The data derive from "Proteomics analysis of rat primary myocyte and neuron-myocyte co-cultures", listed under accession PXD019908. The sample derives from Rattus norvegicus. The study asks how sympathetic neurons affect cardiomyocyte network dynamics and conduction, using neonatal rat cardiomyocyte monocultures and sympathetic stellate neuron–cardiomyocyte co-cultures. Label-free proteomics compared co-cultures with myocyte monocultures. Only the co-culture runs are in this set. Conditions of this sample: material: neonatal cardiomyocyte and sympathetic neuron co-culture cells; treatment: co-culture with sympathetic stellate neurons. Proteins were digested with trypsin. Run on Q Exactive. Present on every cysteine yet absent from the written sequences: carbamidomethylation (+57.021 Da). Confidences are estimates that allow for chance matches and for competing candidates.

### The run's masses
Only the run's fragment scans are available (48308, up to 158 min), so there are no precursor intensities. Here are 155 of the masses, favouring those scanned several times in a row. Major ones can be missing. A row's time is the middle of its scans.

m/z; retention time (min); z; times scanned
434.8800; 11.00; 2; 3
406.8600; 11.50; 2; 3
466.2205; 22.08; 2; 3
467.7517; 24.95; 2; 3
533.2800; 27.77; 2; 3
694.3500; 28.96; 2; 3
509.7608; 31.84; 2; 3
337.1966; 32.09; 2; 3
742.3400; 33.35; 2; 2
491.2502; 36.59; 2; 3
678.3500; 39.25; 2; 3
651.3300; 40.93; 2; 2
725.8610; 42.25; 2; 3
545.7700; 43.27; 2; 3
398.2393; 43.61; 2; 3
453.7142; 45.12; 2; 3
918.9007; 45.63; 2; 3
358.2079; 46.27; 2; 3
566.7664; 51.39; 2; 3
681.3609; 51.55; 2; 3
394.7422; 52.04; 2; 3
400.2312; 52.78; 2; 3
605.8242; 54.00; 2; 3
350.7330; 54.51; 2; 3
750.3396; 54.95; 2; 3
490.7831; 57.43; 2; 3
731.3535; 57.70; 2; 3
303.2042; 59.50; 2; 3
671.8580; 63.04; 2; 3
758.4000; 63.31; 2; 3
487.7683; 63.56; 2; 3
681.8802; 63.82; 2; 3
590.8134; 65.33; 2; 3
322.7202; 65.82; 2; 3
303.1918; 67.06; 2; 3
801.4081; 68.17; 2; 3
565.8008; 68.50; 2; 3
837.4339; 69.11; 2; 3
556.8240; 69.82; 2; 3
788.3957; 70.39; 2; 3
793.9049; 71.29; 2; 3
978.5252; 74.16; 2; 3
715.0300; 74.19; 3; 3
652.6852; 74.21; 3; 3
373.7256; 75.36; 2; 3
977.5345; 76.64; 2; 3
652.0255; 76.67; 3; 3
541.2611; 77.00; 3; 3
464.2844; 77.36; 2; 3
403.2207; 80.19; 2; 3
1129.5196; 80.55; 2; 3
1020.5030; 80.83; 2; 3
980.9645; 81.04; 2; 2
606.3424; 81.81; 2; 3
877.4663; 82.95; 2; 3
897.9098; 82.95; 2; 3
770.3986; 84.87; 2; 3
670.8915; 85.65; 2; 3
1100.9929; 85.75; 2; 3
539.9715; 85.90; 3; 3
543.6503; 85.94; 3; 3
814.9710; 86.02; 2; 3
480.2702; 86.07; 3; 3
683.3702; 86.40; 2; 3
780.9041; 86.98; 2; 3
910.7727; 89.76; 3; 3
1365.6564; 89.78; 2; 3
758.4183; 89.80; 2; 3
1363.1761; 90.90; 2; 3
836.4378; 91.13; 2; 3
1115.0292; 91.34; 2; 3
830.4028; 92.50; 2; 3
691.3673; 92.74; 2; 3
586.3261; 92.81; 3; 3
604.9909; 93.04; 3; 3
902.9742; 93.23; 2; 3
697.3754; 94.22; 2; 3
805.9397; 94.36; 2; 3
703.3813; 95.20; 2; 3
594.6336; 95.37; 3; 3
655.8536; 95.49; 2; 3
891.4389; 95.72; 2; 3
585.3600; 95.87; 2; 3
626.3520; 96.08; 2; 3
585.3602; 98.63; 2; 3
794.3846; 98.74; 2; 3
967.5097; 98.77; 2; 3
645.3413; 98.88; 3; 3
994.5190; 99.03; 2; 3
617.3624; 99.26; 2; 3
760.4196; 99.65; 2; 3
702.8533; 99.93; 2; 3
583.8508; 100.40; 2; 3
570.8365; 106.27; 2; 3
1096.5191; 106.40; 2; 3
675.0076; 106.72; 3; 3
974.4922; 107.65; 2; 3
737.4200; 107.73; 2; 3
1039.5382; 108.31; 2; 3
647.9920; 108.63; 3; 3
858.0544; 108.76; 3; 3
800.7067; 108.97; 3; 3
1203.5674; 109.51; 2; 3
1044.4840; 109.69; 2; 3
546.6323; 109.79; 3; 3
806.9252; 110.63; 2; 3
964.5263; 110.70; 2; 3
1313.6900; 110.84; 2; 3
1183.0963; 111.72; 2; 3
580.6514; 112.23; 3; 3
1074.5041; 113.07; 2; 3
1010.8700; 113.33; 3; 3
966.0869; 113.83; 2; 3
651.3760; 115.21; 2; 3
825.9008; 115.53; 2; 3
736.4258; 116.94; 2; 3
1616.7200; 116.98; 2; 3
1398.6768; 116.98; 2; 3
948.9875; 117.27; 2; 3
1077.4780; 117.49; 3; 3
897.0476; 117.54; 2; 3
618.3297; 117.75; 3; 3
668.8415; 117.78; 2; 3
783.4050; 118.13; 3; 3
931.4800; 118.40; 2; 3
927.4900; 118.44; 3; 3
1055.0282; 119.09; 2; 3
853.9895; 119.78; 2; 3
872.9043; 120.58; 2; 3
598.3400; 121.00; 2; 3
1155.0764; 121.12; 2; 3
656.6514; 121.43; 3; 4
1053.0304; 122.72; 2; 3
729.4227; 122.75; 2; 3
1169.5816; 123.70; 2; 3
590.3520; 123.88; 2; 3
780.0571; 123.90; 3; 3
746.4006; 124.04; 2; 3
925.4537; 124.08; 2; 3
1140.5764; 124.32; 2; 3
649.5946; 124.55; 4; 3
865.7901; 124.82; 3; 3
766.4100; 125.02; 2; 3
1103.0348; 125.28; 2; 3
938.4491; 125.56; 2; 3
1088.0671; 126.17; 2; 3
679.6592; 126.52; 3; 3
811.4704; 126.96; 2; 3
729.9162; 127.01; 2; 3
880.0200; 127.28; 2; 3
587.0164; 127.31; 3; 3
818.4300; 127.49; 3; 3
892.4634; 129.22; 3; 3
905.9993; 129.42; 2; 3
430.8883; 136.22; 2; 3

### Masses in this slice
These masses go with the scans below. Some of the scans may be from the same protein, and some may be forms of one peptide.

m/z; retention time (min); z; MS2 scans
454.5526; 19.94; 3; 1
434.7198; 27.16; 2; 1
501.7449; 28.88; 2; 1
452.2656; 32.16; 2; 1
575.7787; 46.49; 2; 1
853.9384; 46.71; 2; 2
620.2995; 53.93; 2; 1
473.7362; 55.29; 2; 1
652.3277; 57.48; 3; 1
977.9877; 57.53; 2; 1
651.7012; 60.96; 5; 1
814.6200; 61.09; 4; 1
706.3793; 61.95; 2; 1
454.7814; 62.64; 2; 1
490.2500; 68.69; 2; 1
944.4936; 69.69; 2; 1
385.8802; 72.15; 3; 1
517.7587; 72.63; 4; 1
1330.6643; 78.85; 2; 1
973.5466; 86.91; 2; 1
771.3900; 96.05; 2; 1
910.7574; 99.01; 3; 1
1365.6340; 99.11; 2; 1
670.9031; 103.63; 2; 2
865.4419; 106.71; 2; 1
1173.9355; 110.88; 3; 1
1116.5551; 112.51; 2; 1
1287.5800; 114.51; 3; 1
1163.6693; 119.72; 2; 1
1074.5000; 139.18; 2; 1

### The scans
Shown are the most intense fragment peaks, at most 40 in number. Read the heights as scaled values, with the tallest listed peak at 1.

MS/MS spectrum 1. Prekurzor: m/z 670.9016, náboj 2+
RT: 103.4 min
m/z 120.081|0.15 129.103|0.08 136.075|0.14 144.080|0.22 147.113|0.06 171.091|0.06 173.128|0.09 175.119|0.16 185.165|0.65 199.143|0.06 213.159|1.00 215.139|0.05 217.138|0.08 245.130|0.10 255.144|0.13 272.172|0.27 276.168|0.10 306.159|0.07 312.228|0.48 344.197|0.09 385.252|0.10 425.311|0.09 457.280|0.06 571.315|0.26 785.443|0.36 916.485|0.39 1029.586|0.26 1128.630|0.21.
Labelled peaks: {"213.159": "b2", "185.165": "a2", "312.228": "b3", "916.485": "y8", "785.443": "y7", "272.172": "y2", "1029.586": "y9", "571.315": "y5", "1128.630": "y10", "175.119": "y1", "255.144": "y2-17", "385.252": "y3", "245.130": "int. LM", "344.197": "int. VLM", "425.311": "b4", "217.138": "int. LM-28", "457.280": "int. VLML", "199.143": "int. VV", "215.139": "int. LT"}
Sequence: IVVLMLTGEIPR
Reliability: almost certain
Protein: Collagen alpha-3(VI) chain (Col6a3, A0A8I6AHL9)

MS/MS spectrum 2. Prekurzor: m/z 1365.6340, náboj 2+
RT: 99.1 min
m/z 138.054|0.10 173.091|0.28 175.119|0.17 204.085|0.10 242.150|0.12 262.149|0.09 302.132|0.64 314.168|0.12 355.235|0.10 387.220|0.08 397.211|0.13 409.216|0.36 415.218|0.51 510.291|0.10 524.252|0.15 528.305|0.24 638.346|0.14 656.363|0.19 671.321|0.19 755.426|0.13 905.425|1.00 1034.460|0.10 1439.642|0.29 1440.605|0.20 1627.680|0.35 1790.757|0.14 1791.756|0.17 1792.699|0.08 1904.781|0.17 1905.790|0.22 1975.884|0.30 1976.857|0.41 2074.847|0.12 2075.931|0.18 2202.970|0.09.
Labelled peaks: {"905.425": "y7", "302.132": "b3", "415.218": "b4", "409.216": "y3", "1627.680": "y14", "1439.642": "y12", "173.091": "b2", "528.305": "b5", "1905.790": "y16 isotope", "656.363": "b6", "671.321": "y5", "1904.781": "y16", "175.119": "y1", "1791.756": "y15 isotope", "524.252": "y4", "1790.757": "y15", "638.346": "b6-18", "755.426": "b7", "397.211": "b4-18", "314.168": "int. AEL", "242.150": "int. LQ", "1034.460": "y8", "355.235": "int. LLQ", "510.291": "b5-18", "262.149": "y2", "2202.970": "y19", "387.220": "a4"}
Sequence: TAELLQVANYGMGGQYEPHFDFSR
Reliability: almost certain
Protein: procollagen-proline 4-dioxygenase (P4ha2, A0A8I6ACJ4)

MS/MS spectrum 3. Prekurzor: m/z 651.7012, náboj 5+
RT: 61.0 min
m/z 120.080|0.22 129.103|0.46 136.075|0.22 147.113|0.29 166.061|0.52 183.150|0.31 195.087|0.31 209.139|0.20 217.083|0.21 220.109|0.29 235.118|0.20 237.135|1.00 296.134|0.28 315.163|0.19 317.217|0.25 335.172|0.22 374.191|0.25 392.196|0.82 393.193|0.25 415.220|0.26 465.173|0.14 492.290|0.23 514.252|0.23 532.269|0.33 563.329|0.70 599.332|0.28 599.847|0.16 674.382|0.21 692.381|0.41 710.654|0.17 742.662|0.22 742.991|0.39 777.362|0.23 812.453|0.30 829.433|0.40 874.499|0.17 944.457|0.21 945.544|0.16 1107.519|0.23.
Labelled peaks: {"237.135": "b2", "563.329": "y5", "692.381": "y6", "829.433": "b8", "742.991": "y19^3 isotope", "532.269": "b5", "195.087": "int. HG", "296.134": "int. HGT", "415.220": "b8^2", "374.191": "b3", "492.290": "y4", "777.362": "y13^2", "1107.519": "y9", "514.252": "b5-18", "136.075": "Y immonium", "742.662": "y19^3", "120.080": "F immonium", "944.457": "y8", "217.083": "int. SE", "209.139": "a2", "235.118": "int. PH", "315.163": "b6^2", "465.173": "int. PHDD"}
Sequence: VHHGTPLSEAPHDDAHGNFQYDHEAFLGR
Reliability: highly likely
Protein: Reticulocalbin-3 (Rcn3, I6L9G5)

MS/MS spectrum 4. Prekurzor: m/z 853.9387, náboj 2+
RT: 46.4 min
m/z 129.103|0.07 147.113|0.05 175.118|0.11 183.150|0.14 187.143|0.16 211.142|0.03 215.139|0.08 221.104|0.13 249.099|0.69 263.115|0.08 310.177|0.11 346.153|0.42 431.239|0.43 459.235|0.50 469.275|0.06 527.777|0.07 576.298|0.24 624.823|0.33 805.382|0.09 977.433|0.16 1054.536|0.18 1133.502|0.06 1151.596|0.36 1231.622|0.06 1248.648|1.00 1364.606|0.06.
Labelled peaks: {"1248.648": "y11", "249.099": "b2", "459.235": "b4", "431.239": "a4", "346.153": "b3", "1151.596": "y10", "624.823": "y11^2", "576.298": "y10^2", "1054.536": "y9", "183.150": "int. PL-28", "221.104": "a2", "175.118": "y1", "527.777": "y9^2", "1231.622": "y11-17", "211.142": "int. PL"}
Sequence: (-17.03)-QHPLPPPAQNQNQVR
Reliability: highly likely
Protein: Zyxin (Zyx, D4A7U1)

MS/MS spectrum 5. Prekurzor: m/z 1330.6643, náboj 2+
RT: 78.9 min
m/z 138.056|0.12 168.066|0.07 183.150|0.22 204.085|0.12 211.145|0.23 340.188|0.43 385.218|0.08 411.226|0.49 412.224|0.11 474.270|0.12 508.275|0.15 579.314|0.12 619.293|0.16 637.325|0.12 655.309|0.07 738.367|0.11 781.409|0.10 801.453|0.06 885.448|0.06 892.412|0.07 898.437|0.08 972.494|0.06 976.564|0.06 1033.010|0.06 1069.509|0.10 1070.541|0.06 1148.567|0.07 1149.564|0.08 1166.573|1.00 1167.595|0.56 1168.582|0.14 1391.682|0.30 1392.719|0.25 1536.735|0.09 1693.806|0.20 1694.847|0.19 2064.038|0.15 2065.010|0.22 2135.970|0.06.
Labelled peaks: {"1166.573": "y10", "411.226": "int. PLEA", "340.188": "int. PLE", "1391.682": "y12", "1693.806": "y16", "508.275": "b5-18", "2064.038": "y20", "474.270": "y4", "637.325": "y5", "579.314": "b6-18", "738.367": "y6", "781.409": "b8", "1149.564": "y10-17", "385.218": "y3-18", "1148.567": "y10-18", "885.448": "y7", "972.494": "y8"}
Sequence: SVPLEAPSSVGTGSPQPPSFTYAQQK
Reliability: highly likely
Protein: Zyxin (Zyx, D4A7U1)

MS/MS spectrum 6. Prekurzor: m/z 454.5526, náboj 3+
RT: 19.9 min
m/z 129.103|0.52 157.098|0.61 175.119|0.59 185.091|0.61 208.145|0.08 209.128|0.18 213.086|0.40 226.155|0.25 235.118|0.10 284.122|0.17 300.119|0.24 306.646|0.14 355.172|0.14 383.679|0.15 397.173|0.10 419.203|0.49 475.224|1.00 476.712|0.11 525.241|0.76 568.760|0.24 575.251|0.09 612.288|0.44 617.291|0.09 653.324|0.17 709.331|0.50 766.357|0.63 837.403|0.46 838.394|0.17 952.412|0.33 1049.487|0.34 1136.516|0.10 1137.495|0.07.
Labelled peaks: {"475.224": "y4", "525.241": "y10^2", "766.357": "y7", "157.098": "b3^2", "185.091": "int. PS", "175.119": "y1", "709.331": "y6", "419.203": "y8^2", "837.403": "y8", "612.288": "y5", "213.086": "int. PD", "1049.487": "y10", "952.412": "y9", "226.155": "b2", "568.760": "y11^2", "300.119": "int. SPD", "209.128": "b2-17", "284.122": "int. PDA", "653.324": "b7", "383.679": "y7^2", "355.172": "y6^2", "306.646": "y5^2", "476.712": "y9^2", "397.173": "int. PSPD", "235.118": "int. PH", "1136.516": "y11", "617.291": "y12^2", "208.145": "b2-18"}
Sequence: KPSPDAGPHGQDR
Reliability: almost certain
Protein: Reticulocalbin-3 (Rcn3, I6L9G5)

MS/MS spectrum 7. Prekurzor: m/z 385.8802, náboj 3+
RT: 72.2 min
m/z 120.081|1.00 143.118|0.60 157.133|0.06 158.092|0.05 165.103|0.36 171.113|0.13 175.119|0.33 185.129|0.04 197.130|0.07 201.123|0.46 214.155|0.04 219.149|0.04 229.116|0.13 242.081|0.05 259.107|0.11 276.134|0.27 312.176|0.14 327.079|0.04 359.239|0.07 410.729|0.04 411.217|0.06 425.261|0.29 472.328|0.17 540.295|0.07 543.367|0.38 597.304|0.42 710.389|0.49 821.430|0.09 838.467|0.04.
Labelled peaks: {"120.081": "F immonium", "143.118": "a2", "710.389": "y6", "201.123": "int. DL-28", "597.304": "y5", "175.119": "y1", "425.261": "y3", "276.134": "int. FQ", "312.176": "y2", "171.113": "b2", "229.116": "int. DL", "821.430": "y7-17", "540.295": "y4", "411.217": "y7-17^2", "158.092": "y1-17", "838.467": "y7", "410.729": "y7-18^2"}
Sequence: AVFQLGDLHR
Reliability: almost certain
Protein: procollagen-proline 4-dioxygenase (P4ha2, A0A8I6ACJ4)

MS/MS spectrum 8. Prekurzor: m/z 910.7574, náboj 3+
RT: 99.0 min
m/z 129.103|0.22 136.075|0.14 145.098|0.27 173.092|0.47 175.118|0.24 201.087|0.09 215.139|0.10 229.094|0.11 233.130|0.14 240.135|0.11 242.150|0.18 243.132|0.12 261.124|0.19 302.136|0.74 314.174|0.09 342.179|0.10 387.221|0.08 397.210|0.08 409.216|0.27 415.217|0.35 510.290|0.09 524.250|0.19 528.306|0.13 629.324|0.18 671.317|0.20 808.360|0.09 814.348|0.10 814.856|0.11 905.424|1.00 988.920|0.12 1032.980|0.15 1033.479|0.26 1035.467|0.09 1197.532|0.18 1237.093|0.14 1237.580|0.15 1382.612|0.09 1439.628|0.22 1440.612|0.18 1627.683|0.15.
The same neutral mass as scan 2, in a different charge state and at about the same time. Shared peaks include scan 2's b5, y1, y3, y4, y5, y7, y12 and y14.
Labelled peaks: {"905.424": "y7", "302.136": "b3", "173.092": "b2", "415.217": "b4", "409.216": "y3", "145.098": "a2", "175.118": "y1", "1439.628": "y12", "671.317": "y5", "524.250": "y4", "242.150": "int. LQ", "1197.532": "y9", "1627.683": "y14", "136.075": "Y immonium", "528.306": "b5", "243.132": "int. EL", "814.856": "y14^2 isotope", "215.139": "int. EL-28", "814.348": "y14^2", "1382.612": "y11", "510.290": "b5-18", "201.087": "int. AE", "808.360": "y6", "397.210": "b4-18", "387.221": "a4"}
Sequence: TAELLQVANYGMGGQYEPHFDFSR
Reliability: almost certain
Protein: procollagen-proline 4-dioxygenase (P4ha2, A0A8I6ACJ4)

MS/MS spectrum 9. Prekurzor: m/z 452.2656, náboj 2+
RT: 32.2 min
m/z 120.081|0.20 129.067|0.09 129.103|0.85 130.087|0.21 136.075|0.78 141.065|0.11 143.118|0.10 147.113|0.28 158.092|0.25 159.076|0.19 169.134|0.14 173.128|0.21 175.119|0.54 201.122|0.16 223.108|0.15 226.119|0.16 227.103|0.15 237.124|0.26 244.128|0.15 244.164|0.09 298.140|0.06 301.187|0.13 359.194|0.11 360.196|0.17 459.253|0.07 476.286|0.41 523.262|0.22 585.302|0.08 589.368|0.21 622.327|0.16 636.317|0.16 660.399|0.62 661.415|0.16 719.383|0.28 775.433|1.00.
Labelled peaks: {"775.433": "y7", "660.399": "y6", "175.119": "y1", "476.286": "y4", "158.092": "y1-17", "589.368": "y5", "173.128": "int. TV-28", "226.119": "b2-18", "201.122": "int. TV", "244.128": "b2", "227.103": "b2-17", "459.253": "y4-17", "298.140": "b3-17"}
Sequence: KDAITTVR
Reliability: almost certain
Protein: Collagen alpha-3(VI) chain (Col6a3, A0A8I6AHL9)

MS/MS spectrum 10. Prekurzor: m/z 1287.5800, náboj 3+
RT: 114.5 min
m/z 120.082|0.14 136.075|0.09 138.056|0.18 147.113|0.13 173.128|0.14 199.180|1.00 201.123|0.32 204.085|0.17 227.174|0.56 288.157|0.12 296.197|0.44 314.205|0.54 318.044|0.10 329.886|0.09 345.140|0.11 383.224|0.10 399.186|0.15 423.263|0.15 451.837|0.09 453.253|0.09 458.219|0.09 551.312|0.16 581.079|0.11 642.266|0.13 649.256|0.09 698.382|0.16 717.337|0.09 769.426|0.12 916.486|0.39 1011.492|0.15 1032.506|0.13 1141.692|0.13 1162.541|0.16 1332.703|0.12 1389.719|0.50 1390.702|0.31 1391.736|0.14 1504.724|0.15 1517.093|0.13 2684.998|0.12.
Labelled peaks: {"199.180": "a2", "227.174": "b2", "314.205": "b3", "296.197": "b3-18", "916.486": "y7", "201.123": "int. IS", "698.382": "y5", "551.312": "y4", "1162.541": "y9", "423.263": "y3", "1504.724": "y13", "120.082": "F immonium", "173.128": "int. IS-28", "147.113": "y1", "769.426": "y6", "345.140": "int. SEQ", "136.075": "Y immonium", "458.219": "int. LSEQ"}
Sequence: LISLSEQNLVDCSHDQGNQGCN(+0.98)GGLMDFAFQYIK selected as M+1
Reliability: more likely than not
Protein: Procathepsin L (Ctsl, P07154), if the peptide is right

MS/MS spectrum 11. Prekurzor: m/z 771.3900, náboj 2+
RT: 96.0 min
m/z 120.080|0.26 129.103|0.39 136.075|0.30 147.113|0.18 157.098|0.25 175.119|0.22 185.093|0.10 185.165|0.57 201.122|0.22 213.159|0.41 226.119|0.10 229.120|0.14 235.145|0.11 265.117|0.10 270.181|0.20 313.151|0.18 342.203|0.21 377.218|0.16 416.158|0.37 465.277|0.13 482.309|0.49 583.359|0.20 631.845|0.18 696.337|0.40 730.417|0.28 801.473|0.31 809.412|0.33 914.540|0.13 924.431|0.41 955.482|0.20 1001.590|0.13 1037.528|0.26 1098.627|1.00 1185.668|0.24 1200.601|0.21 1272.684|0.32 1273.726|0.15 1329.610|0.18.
Labelled peaks: {"185.165": "a2", "213.159": "b2", "924.431": "y8", "696.337": "y6", "809.412": "y7", "136.075": "Y immonium", "120.080": "F immonium", "1037.528": "y9", "175.119": "y1", "342.203": "b3", "1200.601": "y10", "1329.610": "y11", "377.218": "y3"}
Sequence: LVEYLDIGFDTTR
Reliability: highly likely
Protein: Collagen alpha-3(VI) chain (Col6a3, A0A8I6AHL9)
Likely also present: GVLSSPSLAFTPPIR (2+), giving b2 157.098, b3 270.181, y4 482.309, y5 583.359, y8 914.540, y10 1098.627, y11 1185.668

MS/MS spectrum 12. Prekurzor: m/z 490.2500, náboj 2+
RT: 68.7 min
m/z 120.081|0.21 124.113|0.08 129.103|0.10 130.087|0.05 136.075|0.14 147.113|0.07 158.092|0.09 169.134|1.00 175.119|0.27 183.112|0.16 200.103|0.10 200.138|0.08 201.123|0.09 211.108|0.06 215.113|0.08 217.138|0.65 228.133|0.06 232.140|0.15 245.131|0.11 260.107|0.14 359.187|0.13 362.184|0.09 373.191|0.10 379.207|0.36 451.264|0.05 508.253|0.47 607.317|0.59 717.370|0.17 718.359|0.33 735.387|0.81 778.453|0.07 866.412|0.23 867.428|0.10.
Labelled peaks: {"735.387": "y6", "217.138": "a2", "607.317": "y5", "508.253": "y4", "379.207": "y3", "718.359": "y6-17", "175.119": "y1", "866.412": "y7", "120.081": "F immonium", "717.370": "y6-18", "232.140": "y2", "260.107": "int. MQ", "359.187": "y6-18^2", "245.131": "b2", "373.191": "b3", "362.184": "y3-17", "158.092": "y1-17", "200.138": "int. QV-28", "215.113": "y2-17", "228.133": "int. QV"}
Sequence: LMQVEFGR
Reliability: highly likely
Protein: Collagen alpha-3(VI) chain (Col6a3, A0A8I6AHL9)

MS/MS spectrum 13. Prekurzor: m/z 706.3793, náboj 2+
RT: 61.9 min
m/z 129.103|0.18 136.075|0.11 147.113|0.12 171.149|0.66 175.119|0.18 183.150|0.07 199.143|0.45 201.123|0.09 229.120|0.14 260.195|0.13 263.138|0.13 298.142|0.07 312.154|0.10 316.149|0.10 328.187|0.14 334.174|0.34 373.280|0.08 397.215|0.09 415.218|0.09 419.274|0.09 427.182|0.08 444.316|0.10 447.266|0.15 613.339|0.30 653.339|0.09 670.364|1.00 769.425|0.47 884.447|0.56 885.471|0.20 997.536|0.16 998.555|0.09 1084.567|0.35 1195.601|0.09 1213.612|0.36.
Labelled peaks: {"670.364": "y6", "171.149": "a2", "884.447": "y8", "769.425": "y7", "199.143": "b2", "1213.612": "y11", "1084.567": "y10", "613.339": "y5", "175.119": "y1", "997.536": "y9", "328.187": "b3", "229.120": "int. VE", "316.149": "int. VES", "201.123": "int. SL", "415.218": "b4", "653.339": "y6-17", "1195.601": "y11-18"}
Sequence: VVESLDVGPNQVR
Reliability: almost certain
Protein: Collagen alpha-3(VI) chain (Col6a3, A0A8I6AHL9)

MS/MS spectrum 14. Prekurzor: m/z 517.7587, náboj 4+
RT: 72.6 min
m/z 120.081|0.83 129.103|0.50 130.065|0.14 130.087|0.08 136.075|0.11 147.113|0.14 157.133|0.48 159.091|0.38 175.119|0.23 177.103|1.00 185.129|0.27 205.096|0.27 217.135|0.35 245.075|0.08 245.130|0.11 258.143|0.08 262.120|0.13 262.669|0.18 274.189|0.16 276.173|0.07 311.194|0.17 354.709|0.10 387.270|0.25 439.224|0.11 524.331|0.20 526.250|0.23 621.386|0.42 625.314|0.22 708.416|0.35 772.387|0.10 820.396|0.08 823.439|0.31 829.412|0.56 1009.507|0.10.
Labelled peaks: {"120.081": "F immonium", "157.133": "a2", "621.386": "y5", "159.091": "W immonium", "708.416": "y6", "217.135": "int. PF-28", "823.439": "y7", "185.129": "b2", "387.270": "y3", "175.119": "y1", "524.331": "y4", "262.669": "y4^2", "311.194": "y5^2", "274.189": "y2", "245.130": "int. PF", "1009.507": "y8", "354.709": "y6^2", "258.143": "int. KE", "245.075": "int. ED", "820.396": "y13^2", "276.173": "int. FK"}
Sequence: IAPFKEEDEWDSPHIVR
Reliability: almost certain
Protein: procollagen-proline 4-dioxygenase (P4ha2, A0A8I6ACJ4)

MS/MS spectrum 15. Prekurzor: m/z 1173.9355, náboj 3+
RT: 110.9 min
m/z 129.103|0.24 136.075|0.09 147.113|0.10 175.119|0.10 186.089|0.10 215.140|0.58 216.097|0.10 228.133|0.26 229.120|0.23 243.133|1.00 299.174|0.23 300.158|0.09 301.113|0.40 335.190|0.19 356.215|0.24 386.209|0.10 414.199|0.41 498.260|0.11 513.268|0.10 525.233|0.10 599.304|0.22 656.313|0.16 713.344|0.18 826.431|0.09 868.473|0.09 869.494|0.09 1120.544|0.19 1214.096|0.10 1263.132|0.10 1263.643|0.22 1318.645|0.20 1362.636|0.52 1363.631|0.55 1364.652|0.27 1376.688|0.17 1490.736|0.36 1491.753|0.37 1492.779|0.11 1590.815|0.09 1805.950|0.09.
Labelled peaks: {"243.133": "b2", "215.140": "a2", "1363.631": "y11 isotope", "1362.636": "y11", "414.199": "int. IGQD", "301.113": "int. GQD", "1490.736": "y12", "228.133": "int. VQ", "356.215": "b3", "129.103": "y1-18", "599.304": "y5", "335.190": "y3", "713.344": "y6", "656.313": "b6", "498.260": "y4", "216.097": "int. NT", "147.113": "y1", "826.431": "y7", "136.075": "Y immonium", "300.158": "y5^2", "868.473": "b8"}
Sequence: LEIGQDLVQVSVAQYADTVKPEFYLNTYSTK
Reliability: highly likely
Protein: Collagen alpha-3(VI) chain (Col6a3, A0A8I6AHL9)

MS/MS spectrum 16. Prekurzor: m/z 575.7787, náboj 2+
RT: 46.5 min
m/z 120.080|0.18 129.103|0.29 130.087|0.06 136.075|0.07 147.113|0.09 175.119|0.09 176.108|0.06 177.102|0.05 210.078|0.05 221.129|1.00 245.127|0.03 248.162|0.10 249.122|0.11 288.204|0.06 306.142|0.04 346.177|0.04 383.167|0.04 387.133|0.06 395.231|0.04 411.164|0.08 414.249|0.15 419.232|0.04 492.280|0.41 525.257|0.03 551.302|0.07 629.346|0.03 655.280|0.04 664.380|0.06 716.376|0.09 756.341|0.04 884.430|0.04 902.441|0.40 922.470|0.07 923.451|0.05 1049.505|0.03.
Labelled peaks: {"221.129": "a2", "492.280": "y4", "902.441": "y8", "129.103": "y1-18", "120.080": "F immonium", "249.122": "b2", "248.162": "y2", "147.113": "y1", "716.376": "y6", "411.164": "int. GESH", "130.087": "y1-17", "306.142": "b3", "884.430": "y8-18", "346.177": "int. PFT", "756.341": "b7", "395.231": "y3", "629.346": "y5", "245.127": "int. PF", "1049.505": "y9", "525.257": "y9^2"}
Sequence: TFGESHPFTK
Reliability: almost certain
Protein: Leukotriene A-4 hydrolase (Lta4h, P30349)

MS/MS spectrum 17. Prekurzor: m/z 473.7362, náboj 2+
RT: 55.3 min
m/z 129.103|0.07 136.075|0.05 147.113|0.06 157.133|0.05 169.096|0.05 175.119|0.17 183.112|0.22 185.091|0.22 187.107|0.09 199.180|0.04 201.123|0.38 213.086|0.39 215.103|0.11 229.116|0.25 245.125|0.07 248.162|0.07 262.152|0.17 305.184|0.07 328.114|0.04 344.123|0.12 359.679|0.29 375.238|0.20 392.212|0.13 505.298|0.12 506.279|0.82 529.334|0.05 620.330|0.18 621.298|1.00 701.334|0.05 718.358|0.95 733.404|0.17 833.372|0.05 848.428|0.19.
Labelled peaks: {"621.298": "y5", "718.358": "y6", "506.279": "y4", "213.086": "int. DP", "201.123": "a2", "359.679": "y6^2", "229.116": "b2", "185.091": "int. DP-28", "375.238": "y3", "175.119": "y1", "262.152": "y2", "245.125": "y2-17", "833.372": "y7", "701.334": "y6-17", "328.114": "int. DPD"}
Sequence: LDPDMISR
Reliability: almost certain
Protein: procollagen-proline 4-dioxygenase (P4ha2, A0A8I6ACJ4)

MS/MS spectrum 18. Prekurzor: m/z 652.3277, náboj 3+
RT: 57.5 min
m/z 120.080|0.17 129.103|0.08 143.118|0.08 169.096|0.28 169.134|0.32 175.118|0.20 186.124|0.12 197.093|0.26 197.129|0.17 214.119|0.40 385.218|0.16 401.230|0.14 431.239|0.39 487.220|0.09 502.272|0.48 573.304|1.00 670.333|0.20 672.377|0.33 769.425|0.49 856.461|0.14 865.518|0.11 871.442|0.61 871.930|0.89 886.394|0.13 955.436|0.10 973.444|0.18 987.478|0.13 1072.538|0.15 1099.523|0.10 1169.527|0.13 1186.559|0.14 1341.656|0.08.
Labelled peaks: {"573.304": "y6", "871.442": "y17^2", "769.425": "y8", "502.272": "y5", "214.119": "b2", "431.239": "y4", "672.377": "y7", "169.134": "int. PV-28", "197.093": "b2-17", "670.333": "int. PFRPGD", "175.118": "y1", "197.129": "int. PV", "120.080": "F immonium", "385.218": "y8^2", "1072.538": "y11", "856.461": "y9", "1186.559": "b11", "401.230": "int. PFR", "1169.527": "b11-17", "186.124": "a2", "1099.523": "b10", "1341.656": "y14"}
Sequence: VNPFRPGDSESPVAAGAQR
Reliability: almost certain
Protein: Zyxin (Zyx, D4A7U1)

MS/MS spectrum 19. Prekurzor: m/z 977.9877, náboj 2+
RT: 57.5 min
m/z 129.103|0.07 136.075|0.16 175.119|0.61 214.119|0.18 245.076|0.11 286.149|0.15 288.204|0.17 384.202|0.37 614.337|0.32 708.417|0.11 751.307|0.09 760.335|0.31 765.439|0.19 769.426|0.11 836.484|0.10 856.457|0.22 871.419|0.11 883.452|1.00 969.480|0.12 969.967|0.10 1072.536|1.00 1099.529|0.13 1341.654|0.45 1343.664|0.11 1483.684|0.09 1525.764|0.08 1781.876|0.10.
The same neutral mass as scan 18, in a different charge state and at about the same time. Recurring here: scan 18's b2, b10, y1, y8, y9, y11 and y14.
Labelled peaks: {"883.452": "b8", "1072.536": "y11", "175.119": "y1", "1341.654": "y14", "614.337": "b5", "856.457": "y9", "214.119": "b2", "286.149": "y2-17", "1099.529": "b10", "969.480": "prec-17^2", "769.426": "y8", "871.419": "y17^2"}
Sequence: VNPFRPGDSESPVAAGAQR
Reliability: highly likely
Protein: Zyxin (Zyx, D4A7U1)

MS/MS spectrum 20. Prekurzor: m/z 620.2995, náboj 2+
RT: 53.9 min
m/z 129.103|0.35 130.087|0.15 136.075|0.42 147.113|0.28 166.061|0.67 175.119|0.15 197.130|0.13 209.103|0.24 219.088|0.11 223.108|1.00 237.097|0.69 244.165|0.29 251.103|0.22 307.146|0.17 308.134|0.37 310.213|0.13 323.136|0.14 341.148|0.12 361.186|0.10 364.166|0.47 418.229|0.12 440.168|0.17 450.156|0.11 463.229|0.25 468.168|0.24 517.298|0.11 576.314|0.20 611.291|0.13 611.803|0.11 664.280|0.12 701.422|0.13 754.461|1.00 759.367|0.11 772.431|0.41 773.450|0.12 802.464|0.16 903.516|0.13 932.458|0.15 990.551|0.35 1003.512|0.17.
Labelled peaks: {"237.097": "b2", "166.061": "b1", "364.166": "y3", "772.431": "y7", "308.134": "b3", "129.103": "y1-18", "147.113": "y1", "463.229": "y4", "468.168": "b4", "209.103": "a2", "576.314": "y5", "307.146": "y2", "1003.512": "y9", "440.168": "a4", "932.458": "y8", "130.087": "y1-17", "197.130": "int. PV", "310.213": "int. PVL", "611.291": "prec-18^2", "664.280": "b6", "219.088": "b2-18", "450.156": "b4-18", "759.367": "b7-18"}
Sequence: (+27.99)-HAACPVLVGCK
Reliability: highly likely
Protein: procollagen-proline 4-dioxygenase (P4ha2, A0A8I6ACJ4)

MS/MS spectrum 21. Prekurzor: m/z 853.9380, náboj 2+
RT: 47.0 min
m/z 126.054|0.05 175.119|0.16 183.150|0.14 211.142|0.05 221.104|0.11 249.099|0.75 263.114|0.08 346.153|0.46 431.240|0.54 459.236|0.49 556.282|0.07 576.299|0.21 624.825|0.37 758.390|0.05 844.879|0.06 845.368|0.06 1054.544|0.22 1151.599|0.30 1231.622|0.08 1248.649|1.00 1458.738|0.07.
Same precursor as scan 4. Recurring here: that scan's b3, b4, y1, y9, y10, y10^2, y11 and y11^2.
Labelled peaks: {"1248.649": "y11", "249.099": "b2", "431.240": "a4", "459.236": "b4", "346.153": "b3", "624.825": "y11^2", "1151.599": "y10", "1054.544": "y9", "576.299": "y10^2", "175.119": "y1", "183.150": "int. PL-28", "221.104": "a2", "1231.622": "y11-17", "556.282": "b5", "211.142": "int. PL", "758.390": "y6"}
Sequence: (-17.03)-QHPLPPPAQNQNQVR
Reliability: almost certain
Protein: Zyxin (Zyx, D4A7U1)

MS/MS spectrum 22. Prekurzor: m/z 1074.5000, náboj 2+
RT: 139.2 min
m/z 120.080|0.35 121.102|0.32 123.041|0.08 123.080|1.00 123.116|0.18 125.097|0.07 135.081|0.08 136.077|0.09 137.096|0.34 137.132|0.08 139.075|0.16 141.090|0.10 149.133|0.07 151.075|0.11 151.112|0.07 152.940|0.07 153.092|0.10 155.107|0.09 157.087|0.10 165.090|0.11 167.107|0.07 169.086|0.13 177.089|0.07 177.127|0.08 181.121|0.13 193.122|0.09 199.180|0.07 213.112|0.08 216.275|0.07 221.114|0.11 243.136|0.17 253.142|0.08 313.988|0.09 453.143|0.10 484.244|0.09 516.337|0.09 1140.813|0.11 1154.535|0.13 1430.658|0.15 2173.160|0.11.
Labelled peaks: -
Sequence: no confident match

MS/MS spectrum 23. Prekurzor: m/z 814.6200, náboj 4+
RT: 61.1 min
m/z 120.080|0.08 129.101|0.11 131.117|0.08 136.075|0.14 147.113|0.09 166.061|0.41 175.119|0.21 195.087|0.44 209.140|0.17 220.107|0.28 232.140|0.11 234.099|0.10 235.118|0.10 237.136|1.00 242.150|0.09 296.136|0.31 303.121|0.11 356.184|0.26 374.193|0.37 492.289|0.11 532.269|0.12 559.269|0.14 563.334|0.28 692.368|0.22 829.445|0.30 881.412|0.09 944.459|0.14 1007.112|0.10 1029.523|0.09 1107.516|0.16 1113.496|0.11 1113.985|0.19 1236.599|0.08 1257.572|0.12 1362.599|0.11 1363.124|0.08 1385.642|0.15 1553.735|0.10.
Labelled peaks: {"237.136": "b2", "195.087": "int. HG", "374.193": "b3", "296.136": "int. HGT", "829.445": "b8", "563.334": "y5", "356.184": "b3-18", "692.368": "y6", "175.119": "y1", "1113.985": "y19^2", "209.140": "a2", "1107.516": "y9", "944.459": "y8", "136.075": "Y immonium", "532.269": "b5", "1362.599": "y24^2", "232.140": "y2", "492.289": "y4", "1007.112": "y27^3", "235.118": "int. PH", "1029.523": "b10", "120.080": "F immonium"}
Sequence: VHHGTPLSEAPHDDAHGN(+0.98)FQYDHEAFLGR
Reliability: less likely
Competing matches: VHHGTPLSEAPHDDAHGNFQYDHEAFLGR selected as M+1 [less likely]; VHHGTPLSEAPHDDAHGNFQ(+0.98)YDHEAFLGR [less likely]
Protein: Reticulocalbin-3 (Rcn3, I6L9G5), if the peptide is right

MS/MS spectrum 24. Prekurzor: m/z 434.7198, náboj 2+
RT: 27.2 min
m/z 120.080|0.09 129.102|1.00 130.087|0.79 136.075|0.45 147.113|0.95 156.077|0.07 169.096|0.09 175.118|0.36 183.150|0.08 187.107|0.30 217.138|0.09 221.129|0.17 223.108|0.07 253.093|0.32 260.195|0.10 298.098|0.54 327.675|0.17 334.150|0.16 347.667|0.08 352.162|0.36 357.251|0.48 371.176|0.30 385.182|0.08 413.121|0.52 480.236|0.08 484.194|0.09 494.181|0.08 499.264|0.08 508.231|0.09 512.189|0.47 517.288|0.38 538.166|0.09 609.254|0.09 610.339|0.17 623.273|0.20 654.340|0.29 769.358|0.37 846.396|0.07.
Labelled peaks: {"129.102": "y1-18", "147.113": "y1", "130.087": "y1-17", "298.098": "int. HC", "413.121": "int. DHC", "357.251": "y3", "512.189": "b4", "517.288": "y4", "769.358": "y6", "352.162": "b3", "253.093": "int. DH", "371.176": "int. CPI", "187.107": "a2", "654.340": "y5", "327.675": "y5^2", "334.150": "b3-18", "260.195": "y2", "484.194": "a4", "508.231": "int. HCPI", "609.254": "b5", "385.182": "y6^2", "494.181": "b4-18"}
Sequence: VDHCPIK
Reliability: almost certain
Protein: peptidylprolyl isomerase (Fkbp2, D3ZZR9)

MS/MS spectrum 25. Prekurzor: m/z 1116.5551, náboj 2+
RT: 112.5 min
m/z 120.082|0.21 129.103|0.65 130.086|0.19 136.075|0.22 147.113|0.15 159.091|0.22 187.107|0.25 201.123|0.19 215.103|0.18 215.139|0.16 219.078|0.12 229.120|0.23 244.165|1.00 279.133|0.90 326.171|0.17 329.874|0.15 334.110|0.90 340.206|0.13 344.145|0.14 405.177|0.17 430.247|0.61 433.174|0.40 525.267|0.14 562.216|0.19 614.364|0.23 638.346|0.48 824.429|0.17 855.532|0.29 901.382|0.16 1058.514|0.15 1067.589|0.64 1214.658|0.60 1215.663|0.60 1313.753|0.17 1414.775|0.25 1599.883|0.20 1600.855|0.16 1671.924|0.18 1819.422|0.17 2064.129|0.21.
Labelled peaks: {"244.165": "y2", "334.110": "b3", "129.103": "y1-18", "1067.589": "y10", "430.247": "y3", "1215.663": "y11 isotope", "1214.658": "y11", "433.174": "b4", "1414.775": "y13", "187.107": "int. DV-28", "229.120": "int. VE", "614.364": "y5", "159.091": "W immonium", "120.082": "F immonium", "1599.883": "y16", "201.123": "int. TV", "562.216": "b5", "130.086": "y1-17", "215.103": "int. DV", "405.177": "a4", "326.171": "int. PDL", "901.382": "b10-18", "147.113": "y1", "525.267": "int. PDLGAA", "344.145": "int. DVE", "219.078": "b2"}
Sequence: MSDVEAGGATVFPDLGAAIWPK
Reliability: almost certain
Protein: procollagen-proline 4-dioxygenase (P4ha2, A0A8I6ACJ4)

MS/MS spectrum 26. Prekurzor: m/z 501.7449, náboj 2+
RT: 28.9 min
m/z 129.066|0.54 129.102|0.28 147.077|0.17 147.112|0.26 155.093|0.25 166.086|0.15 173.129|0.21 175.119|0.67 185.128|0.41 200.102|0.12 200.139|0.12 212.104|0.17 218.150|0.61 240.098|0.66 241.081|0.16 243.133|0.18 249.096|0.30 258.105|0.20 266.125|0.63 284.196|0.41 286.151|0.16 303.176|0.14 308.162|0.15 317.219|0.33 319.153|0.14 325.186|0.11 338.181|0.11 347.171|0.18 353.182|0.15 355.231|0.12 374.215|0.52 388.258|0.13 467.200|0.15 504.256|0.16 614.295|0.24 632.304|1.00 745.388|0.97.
Labelled peaks: {"632.304": "y5", "745.388": "y6", "175.119": "y1", "240.098": "b2-18", "374.215": "y3", "614.295": "y5-18", "258.105": "b2", "243.133": "int. LE", "286.151": "y2-17", "241.081": "b2-17", "353.182": "b3-18", "303.176": "y2", "200.102": "int. AQ"}
Sequence: EQLEEAQR
Reliability: almost certain
Protein: Collagen alpha-3(VI) chain (Col6a3, A0A8I6AHL9)

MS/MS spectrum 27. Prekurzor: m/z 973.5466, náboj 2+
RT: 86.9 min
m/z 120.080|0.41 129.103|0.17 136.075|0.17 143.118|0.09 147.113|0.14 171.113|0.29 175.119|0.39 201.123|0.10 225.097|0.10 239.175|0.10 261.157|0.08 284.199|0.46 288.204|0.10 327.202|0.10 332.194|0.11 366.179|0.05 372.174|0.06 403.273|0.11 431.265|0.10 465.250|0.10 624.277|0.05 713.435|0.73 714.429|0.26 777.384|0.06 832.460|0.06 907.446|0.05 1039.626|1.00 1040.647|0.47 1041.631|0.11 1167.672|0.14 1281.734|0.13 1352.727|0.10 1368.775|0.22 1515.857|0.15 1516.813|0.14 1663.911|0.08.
Labelled peaks: {"1039.626": "y9", "713.435": "y6", "284.199": "b3", "120.080": "F immonium", "175.119": "y1", "171.113": "b2", "1368.775": "y12", "1515.857": "y13", "1167.672": "y10", "1281.734": "y11", "403.273": "a4", "288.204": "y2", "327.202": "int. PTK", "201.123": "int. SL", "431.265": "b4", "143.118": "a2"}
Sequence: VAIFFSNQPTKPSLQLR
Reliability: almost certain
Protein: Collagen alpha-3(VI) chain (Col6a3, A0A8I6AHL9)

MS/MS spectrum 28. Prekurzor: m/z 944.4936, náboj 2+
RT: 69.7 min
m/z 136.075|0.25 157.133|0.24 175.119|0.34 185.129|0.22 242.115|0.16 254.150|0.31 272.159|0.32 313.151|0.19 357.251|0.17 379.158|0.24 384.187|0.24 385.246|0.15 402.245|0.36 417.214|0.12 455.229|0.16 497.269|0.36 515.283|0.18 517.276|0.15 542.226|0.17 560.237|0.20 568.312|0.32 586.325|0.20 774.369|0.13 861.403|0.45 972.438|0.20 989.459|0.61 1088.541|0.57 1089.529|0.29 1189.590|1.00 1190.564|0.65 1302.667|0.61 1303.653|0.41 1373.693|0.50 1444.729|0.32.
Labelled peaks: {"1189.590": "y10", "1302.667": "y11", "989.459": "y8", "1088.541": "y9", "1373.693": "y12", "861.403": "y7", "402.245": "y3", "497.269": "b6-18", "175.119": "y1", "272.159": "int. LTG", "568.312": "b7-18", "1444.729": "y13", "254.150": "int. LTG-18", "157.133": "a2", "185.129": "b2", "972.438": "y8-17", "586.325": "b7", "515.283": "b6", "517.276": "y4", "385.246": "int. ALTV", "774.369": "y6"}
Sequence: ALTGTAALTVQSQEDNLR
Reliability: almost certain
Protein: Leukotriene A-4 hydrolase (Lta4h, P30349)

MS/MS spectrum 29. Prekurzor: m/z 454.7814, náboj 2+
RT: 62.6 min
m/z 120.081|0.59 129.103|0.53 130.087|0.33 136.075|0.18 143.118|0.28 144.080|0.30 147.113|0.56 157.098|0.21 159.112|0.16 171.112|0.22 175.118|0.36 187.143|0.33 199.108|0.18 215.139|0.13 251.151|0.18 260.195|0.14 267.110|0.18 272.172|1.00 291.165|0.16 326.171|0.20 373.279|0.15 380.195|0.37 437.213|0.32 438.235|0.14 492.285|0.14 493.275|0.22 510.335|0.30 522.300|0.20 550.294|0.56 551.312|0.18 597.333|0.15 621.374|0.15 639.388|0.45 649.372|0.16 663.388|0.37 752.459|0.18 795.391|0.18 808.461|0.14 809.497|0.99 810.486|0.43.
Labelled peaks: {"809.497": "y7", "147.113": "y1", "129.103": "a2", "639.388": "y5", "380.195": "int. IEH", "130.087": "y1-17", "437.213": "int. GIEH", "510.335": "y4", "493.275": "int. IEHL", "157.098": "b2", "752.459": "y6", "649.372": "b6", "621.374": "y5-18", "373.279": "y3", "260.195": "y2"}
Sequence: VGIEHLLK
Reliability: almost certain
Protein: Collagen alpha-3(VI) chain (Col6a3, A0A8I6AHL9)

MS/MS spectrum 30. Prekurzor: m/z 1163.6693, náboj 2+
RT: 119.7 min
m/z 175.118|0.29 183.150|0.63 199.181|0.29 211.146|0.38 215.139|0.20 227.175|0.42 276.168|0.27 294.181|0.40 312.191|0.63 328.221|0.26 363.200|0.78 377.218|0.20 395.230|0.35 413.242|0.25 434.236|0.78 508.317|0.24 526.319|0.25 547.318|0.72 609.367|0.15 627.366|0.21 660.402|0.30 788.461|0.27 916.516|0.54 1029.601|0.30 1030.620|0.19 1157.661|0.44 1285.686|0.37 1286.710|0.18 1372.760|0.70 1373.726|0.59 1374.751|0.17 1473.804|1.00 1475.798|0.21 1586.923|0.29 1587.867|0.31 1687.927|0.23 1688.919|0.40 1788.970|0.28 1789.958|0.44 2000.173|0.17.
Labelled peaks: {"1473.804": "y13", "434.236": "y4", "363.200": "y3", "547.318": "y5", "1372.760": "y12", "183.150": "int. PI-28", "312.191": "int. LTP", "916.516": "y8", "1157.661": "y10", "1789.958": "y16 isotope", "227.175": "b2", "1688.919": "y15 isotope", "294.181": "int. LTP-18", "211.146": "int. PI", "660.402": "y6", "1029.601": "y9", "199.181": "a2", "175.118": "y1", "1788.970": "y16", "276.168": "y2", "788.461": "y7", "328.221": "b3", "526.319": "int. PITTL", "1687.927": "y15", "627.366": "int. PITTLT", "215.139": "int. LT"}
Sequence: LLTPITTLTSQQIQQILASTR
Reliability: almost certain
Protein: Collagen alpha-3(VI) chain (Col6a3, A0A8I6AHL9)

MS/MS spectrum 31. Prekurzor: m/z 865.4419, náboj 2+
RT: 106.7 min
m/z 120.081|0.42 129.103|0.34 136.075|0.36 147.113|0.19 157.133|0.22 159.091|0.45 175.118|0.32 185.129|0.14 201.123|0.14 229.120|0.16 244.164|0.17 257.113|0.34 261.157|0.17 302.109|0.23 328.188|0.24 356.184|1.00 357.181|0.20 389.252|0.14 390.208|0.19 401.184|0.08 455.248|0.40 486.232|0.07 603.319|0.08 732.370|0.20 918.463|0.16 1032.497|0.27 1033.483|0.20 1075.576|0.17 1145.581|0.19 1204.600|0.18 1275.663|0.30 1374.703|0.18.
Labelled peaks: {"356.184": "b3", "455.248": "b4", "129.103": "y1-18", "257.113": "b2", "1275.663": "y11", "328.188": "a3", "147.113": "y1", "1374.703": "y12", "1204.600": "y10", "261.157": "y2", "1075.576": "y9", "229.120": "a2", "389.252": "y3"}
Sequence: (+27.99)-DIVVAETLEDLDKNK
Reliability: highly likely
Protein: Reticulocalbin-3 (Rcn3, I6L9G5)

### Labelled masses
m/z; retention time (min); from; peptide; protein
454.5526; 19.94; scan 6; KPSPDAGPHGQDR; Rcn3
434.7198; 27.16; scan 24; VDHCPIK; Fkbp2
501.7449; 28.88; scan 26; EQLEEAQR; Col6a3
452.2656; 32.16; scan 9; KDAITTVR; Col6a3
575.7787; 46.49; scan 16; TFGESHPFTK; Lta4h
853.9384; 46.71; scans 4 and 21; (-17.03)-QHPLPPPAQNQNQVR; Zyx
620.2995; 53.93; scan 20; (+27.99)-HAACPVLVGCK; P4ha2
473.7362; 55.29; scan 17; LDPDMISR; P4ha2
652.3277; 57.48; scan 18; VNPFRPGDSESPVAAGAQR; Zyx
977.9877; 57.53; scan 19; VNPFRPGDSESPVAAGAQR; Zyx
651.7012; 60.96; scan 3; VHHGTPLSEAPHDDAHGNFQYDHEAFLGR; Rcn3
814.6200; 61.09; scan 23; VHHGTPLSEAPHDDAHGN(+0.98)FQYDHEAFLGR (only a guess); Rcn3, if the peptide is right
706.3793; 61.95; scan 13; VVESLDVGPNQVR; Col6a3
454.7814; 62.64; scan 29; VGIEHLLK; Col6a3
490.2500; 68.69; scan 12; LMQVEFGR; Col6a3
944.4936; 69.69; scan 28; ALTGTAALTVQSQEDNLR; Lta4h
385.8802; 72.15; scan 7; AVFQLGDLHR; P4ha2
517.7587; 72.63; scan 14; IAPFKEEDEWDSPHIVR; P4ha2
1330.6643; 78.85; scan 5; SVPLEAPSSVGTGSPQPPSFTYAQQK; Zyx
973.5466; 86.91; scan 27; VAIFFSNQPTKPSLQLR; Col6a3
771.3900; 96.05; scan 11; LVEYLDIGFDTTR; Col6a3
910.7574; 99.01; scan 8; TAELLQVANYGMGGQYEPHFDFSR; P4ha2
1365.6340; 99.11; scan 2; TAELLQVANYGMGGQYEPHFDFSR; P4ha2
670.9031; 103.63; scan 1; IVVLMLTGEIPR; Col6a3
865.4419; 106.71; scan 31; (+27.99)-DIVVAETLEDLDKNK; Rcn3
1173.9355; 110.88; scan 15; LEIGQDLVQVSVAQYADTVKPEFYLNTYSTK; Col6a3
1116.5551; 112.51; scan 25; MSDVEAGGATVFPDLGAAIWPK; P4ha2
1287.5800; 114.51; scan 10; LISLSEQNLVDCSHDQGNQGCN(+0.98)GGLMDFAFQYIK selected as M+1 (uncertain); Ctsl, if the peptide is right
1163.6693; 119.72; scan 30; LLTPITTLTSQQIQQILASTR; Col6a3
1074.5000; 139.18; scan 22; no label; -

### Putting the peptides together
- Scans 1, 9, 11, 12, 13, 15, 26, 27, 29 and 30: 10 peptides of Collagen alpha-3(VI) chain (Col6a3, A0A8I6AHL9). These scans cover residues 475-513, 1052-1064, 1256-1268, 1402-1422, 1718-1725, 1988-1995, 2508-2524 and 2735-2754 of its 3316 residues.
- Scans 2, 7, 8, 14, 17, 20 and 25: 6 peptides of procollagen-proline 4-dioxygenase (P4ha2, A0A8I6ACJ4). These scans cover residues 145-152, 216-225, 324-340, 412-435, 456-477 and 499-509 of its 533 residues.
- Scans 3, 6 and 31: 3 peptides of Reticulocalbin-3 (Rcn3, I6L9G5). These scans cover residues 21-62 and 202-216 of its 328 residues. Scan 23 may belong here too.
- Scans 4, 5, 18, 19 and 21: 3 peptides of Zyxin (Zyx, D4A7U1). These scans cover residues 139-157, 390-415 and 424-438 of its 667 residues.
- Scans 16 and 28: 2 peptides of Leukotriene A-4 hydrolase (Lta4h, P30349). These scans cover residues 34-51 and 356-365 of its 611 residues.